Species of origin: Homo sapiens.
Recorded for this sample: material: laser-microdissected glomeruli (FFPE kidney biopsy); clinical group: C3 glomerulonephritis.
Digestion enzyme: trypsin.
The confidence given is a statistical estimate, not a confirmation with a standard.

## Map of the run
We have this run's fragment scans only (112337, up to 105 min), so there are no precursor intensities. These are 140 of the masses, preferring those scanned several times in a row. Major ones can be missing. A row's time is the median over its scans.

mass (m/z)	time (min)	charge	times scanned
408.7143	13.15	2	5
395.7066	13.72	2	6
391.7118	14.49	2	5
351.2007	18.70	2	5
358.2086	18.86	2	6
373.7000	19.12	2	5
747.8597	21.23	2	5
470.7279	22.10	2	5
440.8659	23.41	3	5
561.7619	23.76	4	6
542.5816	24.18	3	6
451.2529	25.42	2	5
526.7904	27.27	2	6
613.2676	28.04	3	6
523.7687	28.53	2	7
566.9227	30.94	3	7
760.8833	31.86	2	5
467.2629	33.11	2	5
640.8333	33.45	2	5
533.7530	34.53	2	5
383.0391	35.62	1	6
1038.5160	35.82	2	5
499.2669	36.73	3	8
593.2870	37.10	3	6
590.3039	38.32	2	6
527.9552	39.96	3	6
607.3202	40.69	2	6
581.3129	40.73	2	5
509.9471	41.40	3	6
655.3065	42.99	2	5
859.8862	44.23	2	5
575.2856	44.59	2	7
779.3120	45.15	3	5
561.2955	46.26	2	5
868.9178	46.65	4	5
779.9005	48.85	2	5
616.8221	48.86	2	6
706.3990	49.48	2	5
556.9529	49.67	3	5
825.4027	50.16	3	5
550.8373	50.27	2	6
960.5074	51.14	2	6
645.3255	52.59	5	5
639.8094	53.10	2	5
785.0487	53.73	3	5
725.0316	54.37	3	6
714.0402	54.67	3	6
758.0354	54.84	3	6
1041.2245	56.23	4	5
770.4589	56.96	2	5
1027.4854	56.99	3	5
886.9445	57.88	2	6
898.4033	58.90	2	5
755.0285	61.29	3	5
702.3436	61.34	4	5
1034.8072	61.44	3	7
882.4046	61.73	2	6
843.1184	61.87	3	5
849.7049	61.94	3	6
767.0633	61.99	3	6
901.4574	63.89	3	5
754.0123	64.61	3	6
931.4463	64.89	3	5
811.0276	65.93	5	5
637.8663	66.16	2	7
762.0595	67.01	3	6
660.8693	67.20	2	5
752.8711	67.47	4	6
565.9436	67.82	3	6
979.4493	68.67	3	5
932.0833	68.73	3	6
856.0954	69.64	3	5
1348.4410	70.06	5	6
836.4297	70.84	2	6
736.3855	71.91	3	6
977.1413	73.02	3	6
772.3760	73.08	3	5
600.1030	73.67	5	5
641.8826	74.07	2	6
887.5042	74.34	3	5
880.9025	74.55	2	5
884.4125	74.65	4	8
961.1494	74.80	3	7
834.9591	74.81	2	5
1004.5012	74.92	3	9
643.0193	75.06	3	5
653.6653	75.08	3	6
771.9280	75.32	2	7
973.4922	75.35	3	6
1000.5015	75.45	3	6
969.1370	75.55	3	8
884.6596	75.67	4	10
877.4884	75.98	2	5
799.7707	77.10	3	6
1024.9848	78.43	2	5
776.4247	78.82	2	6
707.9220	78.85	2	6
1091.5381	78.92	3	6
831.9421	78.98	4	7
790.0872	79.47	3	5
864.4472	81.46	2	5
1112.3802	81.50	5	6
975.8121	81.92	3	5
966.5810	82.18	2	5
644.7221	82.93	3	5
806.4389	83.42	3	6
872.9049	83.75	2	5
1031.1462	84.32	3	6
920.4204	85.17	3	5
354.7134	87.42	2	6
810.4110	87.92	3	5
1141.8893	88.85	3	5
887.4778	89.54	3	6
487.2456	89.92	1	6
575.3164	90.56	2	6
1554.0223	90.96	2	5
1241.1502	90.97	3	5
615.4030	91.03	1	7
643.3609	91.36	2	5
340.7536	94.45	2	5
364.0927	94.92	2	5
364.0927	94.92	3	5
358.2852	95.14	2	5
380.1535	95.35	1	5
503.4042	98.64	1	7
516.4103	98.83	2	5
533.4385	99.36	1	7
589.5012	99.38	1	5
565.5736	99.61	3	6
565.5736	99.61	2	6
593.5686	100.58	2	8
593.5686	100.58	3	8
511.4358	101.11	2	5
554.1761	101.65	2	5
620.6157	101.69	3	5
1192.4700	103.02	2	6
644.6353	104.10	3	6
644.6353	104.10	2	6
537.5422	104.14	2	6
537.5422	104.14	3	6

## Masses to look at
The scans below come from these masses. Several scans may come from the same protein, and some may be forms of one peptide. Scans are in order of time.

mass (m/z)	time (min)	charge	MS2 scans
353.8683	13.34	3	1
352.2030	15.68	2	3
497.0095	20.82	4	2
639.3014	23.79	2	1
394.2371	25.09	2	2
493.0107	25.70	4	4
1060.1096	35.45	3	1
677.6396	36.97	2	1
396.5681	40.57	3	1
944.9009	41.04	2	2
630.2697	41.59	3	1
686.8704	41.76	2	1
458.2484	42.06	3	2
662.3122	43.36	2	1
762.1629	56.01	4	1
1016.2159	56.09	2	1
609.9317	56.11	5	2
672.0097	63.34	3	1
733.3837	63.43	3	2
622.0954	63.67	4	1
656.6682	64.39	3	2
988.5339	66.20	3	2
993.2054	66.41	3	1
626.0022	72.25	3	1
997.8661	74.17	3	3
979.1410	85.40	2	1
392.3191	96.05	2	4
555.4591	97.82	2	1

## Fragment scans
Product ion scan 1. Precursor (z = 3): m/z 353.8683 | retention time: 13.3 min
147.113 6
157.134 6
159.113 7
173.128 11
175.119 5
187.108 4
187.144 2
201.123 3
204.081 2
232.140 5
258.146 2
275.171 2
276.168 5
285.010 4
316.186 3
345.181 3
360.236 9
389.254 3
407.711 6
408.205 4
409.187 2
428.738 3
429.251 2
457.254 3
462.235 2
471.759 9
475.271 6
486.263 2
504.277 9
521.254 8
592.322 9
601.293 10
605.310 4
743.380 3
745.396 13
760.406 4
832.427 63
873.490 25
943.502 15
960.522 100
Identified fragments: y1 at 147.113, a2 at 159.113, int SL-CO at 173.128, b2 at 187.108, int SL at 201.123, y5++ at 316.186, y3 at 360.236, y7-NH3++ at 428.738, y4-H2O at 457.254, y8-H2O++ at 471.759, y6-NH3 at 743.380, y6 at 760.406, y7 at 873.490, y8-NH3 at 943.502, y8 at 960.522
Putative peptide: VSLERN(deam)GRK, 0.99
Protein: Agrin (AGRN, O00468)

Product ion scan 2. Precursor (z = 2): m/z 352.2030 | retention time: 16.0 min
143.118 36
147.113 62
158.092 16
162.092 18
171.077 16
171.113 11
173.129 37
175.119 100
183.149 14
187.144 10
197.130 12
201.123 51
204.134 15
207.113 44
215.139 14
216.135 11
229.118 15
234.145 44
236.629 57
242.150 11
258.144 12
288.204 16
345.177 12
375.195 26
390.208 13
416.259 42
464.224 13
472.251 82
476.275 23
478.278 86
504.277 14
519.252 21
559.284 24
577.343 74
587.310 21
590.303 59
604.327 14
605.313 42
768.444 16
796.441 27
Identified fragments: y1 at 147.113, y2-H2O at 216.135, y2 at 234.145, y3-H2O at 345.177, y4 at 476.275, y6-NH3 at 587.310, y6 at 604.327
Putative peptide: VGALESK, 0.95
Protein: Nuclear distribution protein nudE homolog 1 (NDE1, Q9NXR1) (or a close relative)

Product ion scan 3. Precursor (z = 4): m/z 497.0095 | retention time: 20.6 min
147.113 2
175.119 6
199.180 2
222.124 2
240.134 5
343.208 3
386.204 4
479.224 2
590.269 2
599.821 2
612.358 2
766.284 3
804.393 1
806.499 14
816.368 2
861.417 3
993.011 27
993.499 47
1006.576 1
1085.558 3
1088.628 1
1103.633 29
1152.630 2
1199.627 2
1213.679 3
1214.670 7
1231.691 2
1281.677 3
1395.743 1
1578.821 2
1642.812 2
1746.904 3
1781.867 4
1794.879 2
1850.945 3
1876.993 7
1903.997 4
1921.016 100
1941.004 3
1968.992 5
Identified fragments: y1 at 175.119, y3 at 343.208, y5 at 590.269, y10++ at 599.821, y7 at 816.368, p++ at 993.011, y9 at 1085.558, b9-NH3 at 1152.630, y11-CH4SO at 1281.677, b11 at 1395.743, b13-CH4SO at 1578.821, b13 at 1642.812, b15-CH4SO at 1746.904
Putative peptide: TRRPEM(ox)LLRPESC(cam)PAR, 0.90
Protein: Agrin (AGRN, O00468)

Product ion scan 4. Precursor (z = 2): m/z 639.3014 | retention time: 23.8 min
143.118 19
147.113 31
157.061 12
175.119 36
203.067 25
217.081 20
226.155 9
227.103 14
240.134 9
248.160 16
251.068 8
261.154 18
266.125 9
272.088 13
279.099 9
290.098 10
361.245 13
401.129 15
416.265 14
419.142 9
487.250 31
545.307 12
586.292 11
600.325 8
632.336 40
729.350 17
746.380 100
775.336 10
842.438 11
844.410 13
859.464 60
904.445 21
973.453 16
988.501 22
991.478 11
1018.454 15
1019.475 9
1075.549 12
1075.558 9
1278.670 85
Identified fragments: y1 at 175.119, b2 at 203.067, int SE at 217.081, b3-H2O at 272.088, b3 at 290.098, b4-H2O at 401.129, y4 at 416.265, b4 at 419.142, y5 at 545.307, y6 at 632.336, y7-NH3 at 729.350, y7 at 746.380, y8-NH3 at 842.438, y8 at 859.464, y9 at 988.501, y10 at 1075.549
Putative peptide: SDSELNSEVAAR, 0.99
Protein: Plasma membrane ascorbate-dependent reductase CYBRD1 (CYBRD1, Q53TN4)

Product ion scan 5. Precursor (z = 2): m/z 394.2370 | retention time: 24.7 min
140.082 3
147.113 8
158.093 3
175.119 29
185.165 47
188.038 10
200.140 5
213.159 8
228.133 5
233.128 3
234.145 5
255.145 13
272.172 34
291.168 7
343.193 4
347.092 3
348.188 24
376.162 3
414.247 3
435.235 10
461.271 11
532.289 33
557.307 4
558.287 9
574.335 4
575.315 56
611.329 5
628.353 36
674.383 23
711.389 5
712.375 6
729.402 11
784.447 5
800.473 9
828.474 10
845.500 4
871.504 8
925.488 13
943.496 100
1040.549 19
Identified fragments: y1 at 147.113, a2 at 185.165, b2 at 213.159, y2 at 234.145, y3 at 348.188, y5-H2O at 557.307, y5-NH3 at 558.287, y5 at 575.315, y6 at 674.383
Putative peptide: LVLNNSK, 0.80 / something unlisted, 0.20
Protein: Tubulin-specific chaperone cofactor E-like protein (TBCEL, Q5QJ74), if the peptide is right
Likely interfering peptide: TRRVDTVDPPYPR, 4+, precursor 393.71. Ions: y1 at 175.119, y2 at 272.172, y3 at 435.235, y4 at 532.289, b5 at 628.353, b6 at 729.402, b7 at 828.474, b8 at 943.496, b9 at 1040.549

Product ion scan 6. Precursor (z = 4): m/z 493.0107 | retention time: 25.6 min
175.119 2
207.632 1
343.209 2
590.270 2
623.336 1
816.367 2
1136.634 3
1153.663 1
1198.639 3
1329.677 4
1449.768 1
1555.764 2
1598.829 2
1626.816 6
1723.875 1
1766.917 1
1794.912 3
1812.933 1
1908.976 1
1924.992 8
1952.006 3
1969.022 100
Compared with scan 3, the neutral mass is about 16.00 Da lighter. The peaks in common include scan 3's y1, y3, y5 and y7. Shifted by that mass: scan 3's b13 to 1626.816.
Identified fragments: y1 at 175.119, b3++ at 207.632, y3 at 343.209, y5 at 590.270, y7 at 816.367, b9-NH3 at 1136.634, b9 at 1153.663, y10 at 1198.639, y11 at 1329.677, b12-NH3 at 1449.768, y13 at 1555.764, a13 at 1598.829, b13 at 1626.816, b14 at 1723.875, a15 at 1766.917, b15 at 1794.912, p at 1969.022
Putative peptide: TRRPEMLLRPESC(cam)PAR, 0.99
Protein: Agrin (AGRN, O00468)

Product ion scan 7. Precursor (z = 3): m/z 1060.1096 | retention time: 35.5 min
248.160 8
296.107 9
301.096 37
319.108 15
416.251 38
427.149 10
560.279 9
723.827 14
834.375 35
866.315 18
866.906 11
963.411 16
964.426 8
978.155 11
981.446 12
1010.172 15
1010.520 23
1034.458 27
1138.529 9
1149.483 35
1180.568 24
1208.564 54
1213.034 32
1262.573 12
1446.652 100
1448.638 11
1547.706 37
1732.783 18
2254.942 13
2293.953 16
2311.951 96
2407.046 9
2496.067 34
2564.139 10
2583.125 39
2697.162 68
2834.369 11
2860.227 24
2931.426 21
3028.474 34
Identified fragments: y2 at 248.160, b3-H2O at 301.096, b3 at 319.108, y4 at 416.251, y14++ at 723.827, y8 at 834.375, y17++ at 866.906, y9 at 963.411, y10 at 1034.458, y11 at 1149.483, y23++ at 1213.034, y12 at 1262.573, y14 at 1446.652, y15 at 1547.706, y17 at 1732.783, y21 at 2254.942, y22-H2O at 2293.953, y22 at 2311.951, y23-H2O at 2407.046, y24 at 2496.067, y25 at 2583.125, y26 at 2697.162, y27 at 2860.227
Putative peptide: ASC(cam)YNSALGC(cam)C(cam)SDGKTPSLDAEGSNC(cam)PATK, 0.99
Protein: Agrin (AGRN, O00468)

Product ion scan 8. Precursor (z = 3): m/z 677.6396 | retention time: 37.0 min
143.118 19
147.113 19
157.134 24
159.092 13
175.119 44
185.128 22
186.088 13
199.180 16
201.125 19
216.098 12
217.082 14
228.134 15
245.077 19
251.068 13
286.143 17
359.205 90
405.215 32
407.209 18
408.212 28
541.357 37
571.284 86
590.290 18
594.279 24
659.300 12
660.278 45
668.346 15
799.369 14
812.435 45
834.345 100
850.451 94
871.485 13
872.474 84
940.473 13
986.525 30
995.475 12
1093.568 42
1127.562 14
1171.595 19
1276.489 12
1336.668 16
Identified fragments: y1 at 175.119, y5++ at 286.143, y3 at 359.205, b3 at 405.215, y5 at 571.284, y11-H2O++ at 590.290, y8 at 812.435, b7 at 834.345, y9 at 940.473, b11 at 1276.489
Putative peptide: K(me)FDGPC(cam)DPC(cam)QGALPDPSR, 0.40 / something unlisted, 0.60
Protein: Agrin (AGRN, O00468), if the peptide is right

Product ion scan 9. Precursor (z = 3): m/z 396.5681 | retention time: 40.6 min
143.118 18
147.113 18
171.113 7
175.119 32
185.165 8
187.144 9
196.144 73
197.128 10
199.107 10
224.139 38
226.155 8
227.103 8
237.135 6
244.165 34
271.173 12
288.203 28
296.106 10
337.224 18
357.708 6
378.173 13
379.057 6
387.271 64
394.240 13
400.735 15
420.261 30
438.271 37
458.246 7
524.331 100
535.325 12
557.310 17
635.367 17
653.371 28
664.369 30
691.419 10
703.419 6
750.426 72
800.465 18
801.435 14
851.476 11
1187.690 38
Identified fragments: y1 at 175.119, int LT(-h2o) at 197.128, int PE-CO at 199.107, b2-H2O at 224.139, int PE at 227.103, int HV at 237.135, y2-NH3 at 271.173, y2 at 288.203, b3-H2O at 337.224, y3 at 387.271, b4-H2O at 420.261, b4 at 438.271, y4 at 524.331, b5 at 535.325, y5-H2O at 635.367, y5 at 653.371, b6 at 664.369, y6 at 750.426, b7 at 801.435, p at 1187.690
Putative peptide: QLLT(-h2o)PEHVLR, 0.40 / something unlisted, 0.60
Protein: Agrin (AGRN, O00468), if the peptide is right

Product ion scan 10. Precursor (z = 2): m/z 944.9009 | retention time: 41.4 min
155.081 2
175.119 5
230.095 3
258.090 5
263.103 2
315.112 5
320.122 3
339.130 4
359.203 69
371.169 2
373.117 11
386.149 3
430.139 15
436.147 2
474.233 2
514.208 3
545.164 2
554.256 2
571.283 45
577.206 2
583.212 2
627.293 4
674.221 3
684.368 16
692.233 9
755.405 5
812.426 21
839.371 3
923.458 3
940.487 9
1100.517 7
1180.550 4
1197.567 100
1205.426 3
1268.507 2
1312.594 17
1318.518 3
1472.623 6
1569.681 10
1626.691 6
Identified fragments: int GP at 155.081, y1 at 175.119, int PC(cam)-CO at 230.095, int PC(cam) at 258.090, b2 at 263.103, int GPC(cam) at 315.112, b3 at 320.122, y3 at 359.203, int PC(cam)D at 373.117, int PC(cam)Q at 386.149, int DGPC(cam) at 430.139, y4 at 474.233, int PC(cam)QGA at 514.208, y5-NH3 at 554.256, y5 at 571.283, b5 at 577.206, int PC(cam)QGAL at 627.293, b6-H2O at 674.221, y6 at 684.368, b6 at 692.233, y7 at 755.405, y8 at 812.426, y9-NH3 at 923.458, y9 at 940.487, y10 at 1100.517, y11-NH3 at 1180.550, y11 at 1197.567, b11 at 1205.426, y12 at 1312.594, b12 at 1318.518, y13 at 1472.623, y14 at 1569.681, y15 at 1626.691
Putative peptide: FDGPC(cam)DPC(cam)QGALPDPSR, 0.99
Protein: Agrin (AGRN, O00468)

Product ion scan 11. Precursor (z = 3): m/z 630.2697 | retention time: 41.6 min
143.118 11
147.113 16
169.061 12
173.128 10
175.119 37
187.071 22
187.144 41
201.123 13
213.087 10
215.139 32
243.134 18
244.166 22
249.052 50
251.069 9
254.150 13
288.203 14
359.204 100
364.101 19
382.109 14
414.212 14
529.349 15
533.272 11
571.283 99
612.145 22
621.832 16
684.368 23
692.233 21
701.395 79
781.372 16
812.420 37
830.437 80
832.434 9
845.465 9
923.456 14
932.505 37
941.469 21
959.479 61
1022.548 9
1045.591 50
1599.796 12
Same neutral mass as scan 10, in a different charge state and at about the same time. Recurring here: scan 10's b6, y1, y3, y5, y6 and y8.
Identified fragments: y1 at 175.119, y3 at 359.204, y5 at 571.283, y6 at 684.368, b6 at 692.233, y8 at 812.420, y9-NH3 at 923.456
Putative peptide: FDGPC(cam)DPC(cam)QGALPDPSR, 0.90
Protein: Agrin (AGRN, O00468)

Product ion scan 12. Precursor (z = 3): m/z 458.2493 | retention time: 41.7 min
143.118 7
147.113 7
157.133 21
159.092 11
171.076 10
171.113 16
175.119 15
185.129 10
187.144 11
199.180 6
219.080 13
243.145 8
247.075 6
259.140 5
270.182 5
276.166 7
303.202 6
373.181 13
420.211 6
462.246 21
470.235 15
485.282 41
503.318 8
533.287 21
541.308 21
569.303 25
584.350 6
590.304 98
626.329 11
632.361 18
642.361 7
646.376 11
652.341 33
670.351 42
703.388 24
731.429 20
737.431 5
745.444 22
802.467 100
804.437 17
Identified fragments: int LG-CO at 143.118, imm. W at 159.092, int LG at 171.113, y1 at 175.119, y2-NH3 at 259.140, y2 at 276.166, b3 at 373.181, y3 at 462.246, b4 at 470.235, y4 at 533.287, a5 at 541.308, b5 at 569.303, y5 at 590.304, a6 at 642.361, b6-H2O at 652.341, b6 at 670.351, y6 at 703.388, y7 at 804.437
Putative peptide: SREPVTLGAWTR, 0.99
Protein: Agrin (AGRN, O00468)

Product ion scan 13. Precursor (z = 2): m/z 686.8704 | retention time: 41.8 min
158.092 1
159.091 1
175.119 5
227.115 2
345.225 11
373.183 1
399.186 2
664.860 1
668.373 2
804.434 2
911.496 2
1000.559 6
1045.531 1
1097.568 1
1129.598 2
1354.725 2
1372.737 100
The same neutral mass as scan 12, at another charge and at about the same time. Shared peaks include that scan's b3, y1 and y7.
Identified fragments: y1-NH3 at 158.092, imm. W at 159.091, y1 at 175.119, b2-NH3 at 227.115, b3 at 373.183, y7 at 804.434, b9 at 911.496, y9 at 1000.559, b10 at 1097.568, y10 at 1129.598, p at 1372.737
Putative peptide: SREPVTLGAWTR, 0.99
Protein: Agrin (AGRN, O00468)

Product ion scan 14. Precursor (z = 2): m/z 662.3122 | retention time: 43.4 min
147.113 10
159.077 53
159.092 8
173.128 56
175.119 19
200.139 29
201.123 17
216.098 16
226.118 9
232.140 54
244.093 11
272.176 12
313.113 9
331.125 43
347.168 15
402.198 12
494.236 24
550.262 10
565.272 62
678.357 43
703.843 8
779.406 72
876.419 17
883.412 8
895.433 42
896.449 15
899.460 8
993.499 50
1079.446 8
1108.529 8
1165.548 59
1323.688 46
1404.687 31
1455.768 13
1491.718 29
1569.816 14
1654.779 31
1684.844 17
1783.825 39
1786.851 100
Identified fragments: b2 at 159.077, y1 at 175.119, b3 at 216.098, y2 at 232.140, int AGD at 244.093, b4-H2O at 313.113, b4 at 331.125, y3 at 347.168, y4 at 494.236, y5 at 565.272, y6 at 678.357, y7 at 779.406, y8-H2O at 876.419, y9 at 993.499, y10 at 1108.529, y11 at 1165.548
Putative peptide: SAGDVDTLAFDGR, 0.99
Protein: Agrin (AGRN, O00468)

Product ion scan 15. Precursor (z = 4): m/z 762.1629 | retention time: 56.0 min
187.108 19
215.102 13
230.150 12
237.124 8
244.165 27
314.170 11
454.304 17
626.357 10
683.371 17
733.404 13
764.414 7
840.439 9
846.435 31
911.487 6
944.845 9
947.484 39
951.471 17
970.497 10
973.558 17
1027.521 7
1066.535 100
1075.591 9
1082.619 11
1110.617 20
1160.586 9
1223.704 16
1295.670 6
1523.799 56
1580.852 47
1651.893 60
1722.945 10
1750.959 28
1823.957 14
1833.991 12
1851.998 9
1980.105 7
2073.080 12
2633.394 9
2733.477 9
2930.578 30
Identified fragments: a2 at 187.108, b2 at 215.102, int TK at 230.150, b3 at 314.170, b6 at 626.357, y26++++ at 733.404, y7 at 840.439, b24+++ at 911.487, y8-H2O at 951.471, b9 at 973.558, y9 at 1066.535, a10 at 1082.619, b10 at 1110.617, b11 at 1223.704, y11 at 1295.670, b14 at 1580.852, b15 at 1651.893, b16 at 1750.959, b17-H2O at 1833.991, b17 at 1851.998, b18 at 1980.105, y18 at 2073.080, y23 at 2633.394, b26 at 2930.578
Putative peptide: DVVVGRHPLHLLEDAVTKPELRPC(cam)PTP, 0.99
Protein: Agrin (AGRN, O00468)
Likely interfering peptide: YTPVQQGPVGVNVTYGGDPIPK, 3+, precursor 762.73. Ions: y2 at 244.165, y4 at 454.304, y7 at 683.371, y8 at 846.435, y9 at 947.484, b9 at 970.497, b10 at 1027.521, y11 at 1160.586

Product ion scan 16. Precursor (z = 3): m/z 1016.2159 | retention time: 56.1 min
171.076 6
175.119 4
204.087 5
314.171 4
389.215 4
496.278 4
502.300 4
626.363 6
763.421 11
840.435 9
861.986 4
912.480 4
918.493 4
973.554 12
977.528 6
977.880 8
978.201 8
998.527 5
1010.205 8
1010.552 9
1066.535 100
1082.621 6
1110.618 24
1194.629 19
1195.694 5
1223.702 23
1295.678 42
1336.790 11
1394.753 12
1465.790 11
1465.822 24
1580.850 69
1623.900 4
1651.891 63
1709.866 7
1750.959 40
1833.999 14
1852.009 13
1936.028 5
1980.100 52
Identified fragments: b3 at 314.171, b6 at 626.363, b7 at 763.421, y7 at 840.435, b9 at 973.554, p-NH3+++ at 1010.205, y9 at 1066.535, a10 at 1082.621, b10 at 1110.618, y10 at 1194.629, b11 at 1223.702, y11 at 1295.678, b12 at 1336.790, y12 at 1394.753, y13 at 1465.790, b13 at 1465.822, b14 at 1580.850, a15 at 1623.900, b15 at 1651.891, y15 at 1709.866, b16 at 1750.959, b17-H2O at 1833.999, b17 at 1852.009, y17 at 1936.028, b18 at 1980.100
Putative peptide: DVVVGRHPLHLLEDAVTKPELRPC(cam)PTP via the M+1 peak, 0.99
Protein: Agrin (AGRN, O00468)

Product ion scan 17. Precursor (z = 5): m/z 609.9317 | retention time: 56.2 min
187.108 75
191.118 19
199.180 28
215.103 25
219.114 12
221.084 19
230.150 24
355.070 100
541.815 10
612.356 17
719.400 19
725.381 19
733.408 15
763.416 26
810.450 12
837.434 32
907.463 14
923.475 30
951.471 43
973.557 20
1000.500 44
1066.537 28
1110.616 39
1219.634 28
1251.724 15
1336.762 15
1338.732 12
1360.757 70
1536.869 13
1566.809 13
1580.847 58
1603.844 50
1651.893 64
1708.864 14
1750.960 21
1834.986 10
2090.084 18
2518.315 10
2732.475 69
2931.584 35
Same neutral mass as scan 15, at another charge and at about the same time. The peaks in common include scan 15's b2, b9, b10, b14, b15, b16 and y9.
Identified fragments: a2 at 187.108, b2 at 215.103, int TK at 230.150, b11++ at 612.356, b13++ at 733.408, b7 at 763.416, y8-H2O at 951.471, b9 at 973.557, y9 at 1066.537, b10 at 1110.616, b12 at 1336.762, b14 at 1580.847, b15 at 1651.893, b16 at 1750.960, b17-NH3 at 1834.986, b24 at 2732.475
Putative peptide: DVVVGRHPLHLLEDAVTKPELRPC(cam)PTP, 0.90
Protein: Agrin (AGRN, O00468)

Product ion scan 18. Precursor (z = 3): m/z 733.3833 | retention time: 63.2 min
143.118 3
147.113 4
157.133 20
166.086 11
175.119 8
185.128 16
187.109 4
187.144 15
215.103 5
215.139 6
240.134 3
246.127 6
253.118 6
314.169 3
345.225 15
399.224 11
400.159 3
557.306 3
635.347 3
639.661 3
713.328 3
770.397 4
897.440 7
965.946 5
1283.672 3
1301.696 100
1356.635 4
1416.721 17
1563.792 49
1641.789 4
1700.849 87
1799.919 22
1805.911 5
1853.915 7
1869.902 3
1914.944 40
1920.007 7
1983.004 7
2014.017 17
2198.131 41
Identified fragments: a2 at 157.133, y1 at 175.119, b2 at 185.128, int VD-CO at 187.109, int VD at 215.103, int VDV at 314.169, y3 at 345.225, b4 at 399.224, int HFD at 400.159, y5 at 557.306, b6 at 635.347, b8 at 897.440, y12 at 1301.696, y13 at 1416.721, y14 at 1563.792, y15 at 1700.849, y16 at 1799.919, b17 at 1853.915, y17 at 1914.944, y18 at 2014.017, p at 2198.131
Putative peptide: AIVDVHFDPTTAFRAPDVAR, 0.99
Protein: Agrin (AGRN, O00468)

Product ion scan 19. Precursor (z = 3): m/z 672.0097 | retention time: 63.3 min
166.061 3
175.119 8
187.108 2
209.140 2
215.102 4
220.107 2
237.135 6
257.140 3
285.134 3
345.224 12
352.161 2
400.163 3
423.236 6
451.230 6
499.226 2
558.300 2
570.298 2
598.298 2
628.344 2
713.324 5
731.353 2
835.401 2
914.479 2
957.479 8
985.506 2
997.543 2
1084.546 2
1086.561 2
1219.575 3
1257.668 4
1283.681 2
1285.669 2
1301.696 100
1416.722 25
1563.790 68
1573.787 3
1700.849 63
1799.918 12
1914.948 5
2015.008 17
Relative to scan 18, this peptide measures about 184.12 Da lighter. Shared peaks include that scan's y1, y3, y12, y13, y14, y15, y16 and y17. Moved by the same mass: scan 18's b4 to 215.102 (b2 here), b6 to 451.230 (b4 here), b8 to 713.324 (b6 here).
Identified fragments: y1 at 175.119, a2 at 187.108, int VH-CO at 209.140, b2 at 215.102, int VH at 237.135, int HF-CO at 257.140, int HF at 285.134, y3 at 345.224, int DVH at 352.161, int HFD at 400.163, a4 at 423.236, b4 at 451.230, int DVHF at 499.226, b5 at 598.298, y6 at 628.344, b6 at 713.324, b15++ at 835.401, y8-NH3 at 914.479, y10-NH3 at 1086.561, y12-H2O at 1283.681, y12 at 1301.696, y13 at 1416.722, y14 at 1563.790, y15 at 1700.849, y16 at 1799.918, y17 at 1914.948
Putative peptide: VDVHFDPTTAFRAPDVAR, 0.99
Protein: Agrin (AGRN, O00468)

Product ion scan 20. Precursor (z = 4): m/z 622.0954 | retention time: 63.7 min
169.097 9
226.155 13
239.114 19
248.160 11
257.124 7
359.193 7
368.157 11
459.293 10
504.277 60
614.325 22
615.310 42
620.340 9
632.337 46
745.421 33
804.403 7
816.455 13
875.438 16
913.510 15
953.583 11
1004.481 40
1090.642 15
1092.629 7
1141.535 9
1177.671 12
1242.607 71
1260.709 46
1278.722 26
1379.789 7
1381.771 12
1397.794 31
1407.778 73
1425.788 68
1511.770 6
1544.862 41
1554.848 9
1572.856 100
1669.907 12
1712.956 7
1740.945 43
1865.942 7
Identified fragments: int PA at 169.097, int PK at 226.155, y2 at 248.160, int QGA at 257.124, y3-NH3 at 359.193, y5 at 504.277, y6-H2O at 614.325, y6-NH3 at 615.310, y6 at 632.337, y7 at 745.421, y8 at 816.455, y9 at 913.510, b9 at 953.583, b10 at 1090.642, b11 at 1177.671, b12-H2O at 1260.709, b12 at 1278.722, a13 at 1397.794, b13-H2O at 1407.778, b13 at 1425.788, a14 at 1544.862, b14-H2O at 1554.848, b14 at 1572.856, b15 at 1669.907, a16 at 1712.956, b16 at 1740.945
Putative peptide: IGYPKPALLHSTFFPALQGAQTK, 0.99
Protein: Tryptophan--tRNA ligase, cytoplasmic (WARS1, P23381)
Likely interfering peptide: THEAQIQEMR, 2+, precursor 621.80. Ions: b2 at 239.114, b3 at 368.157, y6 at 804.403, y7 at 875.438, y8 at 1004.481, y9 at 1141.535

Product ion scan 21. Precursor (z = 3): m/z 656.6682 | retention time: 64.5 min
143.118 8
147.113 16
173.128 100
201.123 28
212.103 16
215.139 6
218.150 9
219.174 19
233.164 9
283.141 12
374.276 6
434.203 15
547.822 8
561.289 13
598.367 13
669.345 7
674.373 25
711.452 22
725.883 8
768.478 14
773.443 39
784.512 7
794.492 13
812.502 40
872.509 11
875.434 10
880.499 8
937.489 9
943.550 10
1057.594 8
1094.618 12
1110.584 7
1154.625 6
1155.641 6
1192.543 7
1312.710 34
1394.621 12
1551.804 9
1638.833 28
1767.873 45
Identified fragments: y1 at 147.113, a2 at 173.128, b2 at 201.123, y3 at 374.276, y11++ at 669.345, y12++ at 725.883, y15-H2O++ at 875.434, y13 at 1551.804, y14 at 1638.833, y15 at 1767.873
Putative peptide: SIESTLDDLFRN(deam)SDVKK, 0.75 / something unlisted, 0.25
Protein: Agrin (AGRN, O00468), if the peptide is right

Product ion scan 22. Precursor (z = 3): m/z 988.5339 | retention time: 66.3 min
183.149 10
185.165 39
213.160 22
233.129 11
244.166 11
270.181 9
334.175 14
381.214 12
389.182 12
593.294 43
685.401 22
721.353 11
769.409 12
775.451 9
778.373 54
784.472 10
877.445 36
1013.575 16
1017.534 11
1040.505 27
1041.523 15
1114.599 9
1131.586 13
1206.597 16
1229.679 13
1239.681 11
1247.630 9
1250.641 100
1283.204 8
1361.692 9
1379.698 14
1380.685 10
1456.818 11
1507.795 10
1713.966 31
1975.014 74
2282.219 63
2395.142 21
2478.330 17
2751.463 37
Identified fragments: a2 at 185.165, b2 at 213.160, b3 at 270.181, y3 at 381.214, y5 at 593.294, y7 at 721.353, y8 at 778.373, y9 at 877.445, b10 at 1017.534, y10 at 1040.505, b12 at 1229.679, y23++ at 1239.681, y12 at 1250.641, y24++ at 1283.204, y13-H2O at 1361.692, y13 at 1379.698, b14 at 1456.818, y14 at 1507.795, b16 at 1713.966, y21 at 2282.219, y23 at 2478.330, y26 at 2751.463
Putative peptide: VLGESPVPHTVLNLKEPLYVGGAPDFSK, 0.99
Protein: a variant or close relative of Agrin (AGRN, O00468)

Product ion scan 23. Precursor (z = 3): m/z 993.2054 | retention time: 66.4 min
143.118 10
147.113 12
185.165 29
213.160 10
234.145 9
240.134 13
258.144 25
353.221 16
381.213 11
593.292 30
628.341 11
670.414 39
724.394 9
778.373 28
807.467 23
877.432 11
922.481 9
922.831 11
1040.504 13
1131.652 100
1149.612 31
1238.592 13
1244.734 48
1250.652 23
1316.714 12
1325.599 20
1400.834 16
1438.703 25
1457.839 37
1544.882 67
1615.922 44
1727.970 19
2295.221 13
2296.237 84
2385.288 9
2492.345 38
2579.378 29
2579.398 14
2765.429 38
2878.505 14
Identified fragments: y1 at 147.113, a2 at 185.165, b2 at 213.160, y2 at 234.145, y3 at 381.213, y5 at 593.292, y8 at 778.373, y9 at 877.432, y26+++ at 922.481, y10 at 1040.504, y12 at 1250.652, b16 at 1727.970, y21 at 2296.237, b23 at 2385.288, y23 at 2492.345, y24 at 2579.378, y26 at 2765.429, y27 at 2878.505
Putative peptide: VLGESPVPHTVLNLK(me)EPLYVGGAPDFSK, 0.30 / something unlisted, 0.70
Protein: a variant or close relative of Agrin (AGRN, O00468), if the peptide is right

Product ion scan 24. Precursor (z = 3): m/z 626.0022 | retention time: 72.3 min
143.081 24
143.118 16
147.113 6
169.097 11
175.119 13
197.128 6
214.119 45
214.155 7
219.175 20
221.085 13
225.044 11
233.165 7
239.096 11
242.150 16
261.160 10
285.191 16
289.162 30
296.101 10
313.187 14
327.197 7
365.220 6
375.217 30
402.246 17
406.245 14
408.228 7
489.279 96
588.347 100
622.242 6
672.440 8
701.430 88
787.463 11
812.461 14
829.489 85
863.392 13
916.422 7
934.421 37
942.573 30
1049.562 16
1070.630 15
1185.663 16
Identified fragments: b2 at 143.081, y1 at 175.119, b3 at 214.119, int IQ-CO at 214.155, int IQ at 242.150, a4 at 285.191, y3 at 289.162, b4 at 313.187, y4 at 402.246, y8-H2O++ at 406.245, y5 at 489.279, y6 at 588.347, y7 at 701.430, y8-NH3 at 812.461, y8 at 829.489, b10 at 863.392, b11-H2O at 916.422, b11 at 934.421, y9 at 942.573, y11 at 1070.630, y12 at 1185.663
Putative peptide: AAAVSSGFDGAIQLVSLGGR, 0.99
Protein: Agrin (AGRN, O00468)

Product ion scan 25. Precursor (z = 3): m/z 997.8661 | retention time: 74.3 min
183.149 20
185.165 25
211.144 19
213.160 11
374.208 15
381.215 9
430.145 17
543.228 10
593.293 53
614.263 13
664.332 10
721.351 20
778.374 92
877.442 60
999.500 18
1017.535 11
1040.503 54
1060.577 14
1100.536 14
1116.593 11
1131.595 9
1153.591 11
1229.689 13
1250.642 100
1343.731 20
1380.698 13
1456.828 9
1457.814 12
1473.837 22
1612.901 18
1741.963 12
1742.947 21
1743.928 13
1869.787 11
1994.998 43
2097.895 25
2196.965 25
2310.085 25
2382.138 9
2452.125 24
Identified fragments: none
Putative peptide: no peptide assigned

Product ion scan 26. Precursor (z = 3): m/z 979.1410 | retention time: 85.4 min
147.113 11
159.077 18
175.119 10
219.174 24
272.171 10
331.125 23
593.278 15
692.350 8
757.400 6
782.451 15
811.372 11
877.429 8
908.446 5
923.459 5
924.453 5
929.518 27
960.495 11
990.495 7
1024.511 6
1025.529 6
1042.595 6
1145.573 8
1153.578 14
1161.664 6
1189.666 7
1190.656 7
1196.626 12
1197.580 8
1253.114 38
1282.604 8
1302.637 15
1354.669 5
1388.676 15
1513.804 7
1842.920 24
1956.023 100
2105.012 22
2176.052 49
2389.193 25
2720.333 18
Identified fragments: y1 at 147.113, b2 at 159.077, b4 at 331.125, y5 at 593.278, y6 at 692.350, y8 at 877.429, y9 at 990.495, y10 at 1153.578, y22++ at 1253.114, y11 at 1282.604, y23++ at 1302.637, y25++ at 1388.676, y16 at 1842.920, y18 at 2105.012, y19 at 2176.052
Putative peptide: SAGDVDTLAFDGRTFVEYLNAVTESEK via the M+1 peak, 0.99
Protein: a variant or close relative of Agrin (AGRN, O00468)

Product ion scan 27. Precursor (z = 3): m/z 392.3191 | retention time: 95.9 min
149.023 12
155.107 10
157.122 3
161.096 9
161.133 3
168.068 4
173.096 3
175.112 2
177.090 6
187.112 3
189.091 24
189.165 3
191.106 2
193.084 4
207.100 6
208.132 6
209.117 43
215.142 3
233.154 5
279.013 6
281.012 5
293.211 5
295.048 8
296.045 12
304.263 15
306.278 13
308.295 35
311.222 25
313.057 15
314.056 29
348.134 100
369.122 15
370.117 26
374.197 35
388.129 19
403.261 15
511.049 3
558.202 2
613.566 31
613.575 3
Identified fragments: none
Putative peptide: no reliable match

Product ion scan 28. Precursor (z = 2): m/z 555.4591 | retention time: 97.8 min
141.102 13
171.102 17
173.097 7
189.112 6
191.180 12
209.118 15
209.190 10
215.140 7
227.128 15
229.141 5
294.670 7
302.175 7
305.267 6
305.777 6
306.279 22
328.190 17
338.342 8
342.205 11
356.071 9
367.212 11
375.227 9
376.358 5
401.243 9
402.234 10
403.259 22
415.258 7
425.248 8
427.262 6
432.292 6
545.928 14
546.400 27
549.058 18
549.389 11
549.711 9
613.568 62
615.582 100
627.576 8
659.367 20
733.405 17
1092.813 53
Identified fragments: none
Putative peptide: unknown

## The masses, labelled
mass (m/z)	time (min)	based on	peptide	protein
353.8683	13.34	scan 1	VSLERN(deam)GRK	AGRN
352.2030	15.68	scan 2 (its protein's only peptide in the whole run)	VGALESK	NDE1 (or a close relative) (rests on one peptide)
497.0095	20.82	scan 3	TRRPEM(ox)LLRPESC(cam)PAR	AGRN
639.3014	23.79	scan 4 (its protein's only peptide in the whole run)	SDSELNSEVAAR	CYBRD1 (rests on one peptide)
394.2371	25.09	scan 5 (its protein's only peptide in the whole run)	LVLNNSK (uncertain)	TBCEL, if the peptide is right (rests on one peptide)
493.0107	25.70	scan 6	TRRPEMLLRPESC(cam)PAR	AGRN
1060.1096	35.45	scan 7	ASC(cam)YNSALGC(cam)C(cam)SDGKTPSLDAEGSNC(cam)PATK	AGRN
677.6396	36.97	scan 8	K(me)FDGPC(cam)DPC(cam)QGALPDPSR (only a guess)	AGRN, if the peptide is right
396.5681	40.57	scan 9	QLLT(-h2o)PEHVLR (only a guess)	AGRN, if the peptide is right
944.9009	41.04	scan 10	FDGPC(cam)DPC(cam)QGALPDPSR	AGRN
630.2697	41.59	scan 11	FDGPC(cam)DPC(cam)QGALPDPSR	AGRN
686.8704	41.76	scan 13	SREPVTLGAWTR	AGRN
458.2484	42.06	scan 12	SREPVTLGAWTR	AGRN
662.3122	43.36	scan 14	SAGDVDTLAFDGR	AGRN
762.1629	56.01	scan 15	DVVVGRHPLHLLEDAVTKPELRPC(cam)PTP	AGRN
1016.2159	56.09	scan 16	DVVVGRHPLHLLEDAVTKPELRPC(cam)PTP via the M+1 peak	AGRN
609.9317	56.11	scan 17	DVVVGRHPLHLLEDAVTKPELRPC(cam)PTP	AGRN
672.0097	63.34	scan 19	VDVHFDPTTAFRAPDVAR	AGRN
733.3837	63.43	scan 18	AIVDVHFDPTTAFRAPDVAR	AGRN
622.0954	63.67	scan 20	IGYPKPALLHSTFFPALQGAQTK	WARS1
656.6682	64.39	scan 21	SIESTLDDLFRN(deam)SDVKK (uncertain)	AGRN, if the peptide is right
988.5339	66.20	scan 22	VLGESPVPHTVLNLKEPLYVGGAPDFSK	a variant or close relative of AGRN
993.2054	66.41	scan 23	VLGESPVPHTVLNLK(me)EPLYVGGAPDFSK (only a guess)	a variant or close relative of AGRN, if the peptide is right
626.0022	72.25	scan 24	AAAVSSGFDGAIQLVSLGGR	AGRN
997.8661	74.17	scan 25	unknown	-
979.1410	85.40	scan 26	SAGDVDTLAFDGRTFVEYLNAVTESEK via the M+1 peak	a variant or close relative of AGRN
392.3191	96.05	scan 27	unknown	-
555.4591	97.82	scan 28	unknown	-

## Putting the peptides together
- Scans 1, 3, 6, 7, 10, 11, 12, 13, 14, 15, 16, 17, 18, 19, 22, 24 and 26: 12 peptides of Agrin (AGRN, O00468) or of its close relatives. Scans 8, 9, 21 and 23 may belong here too.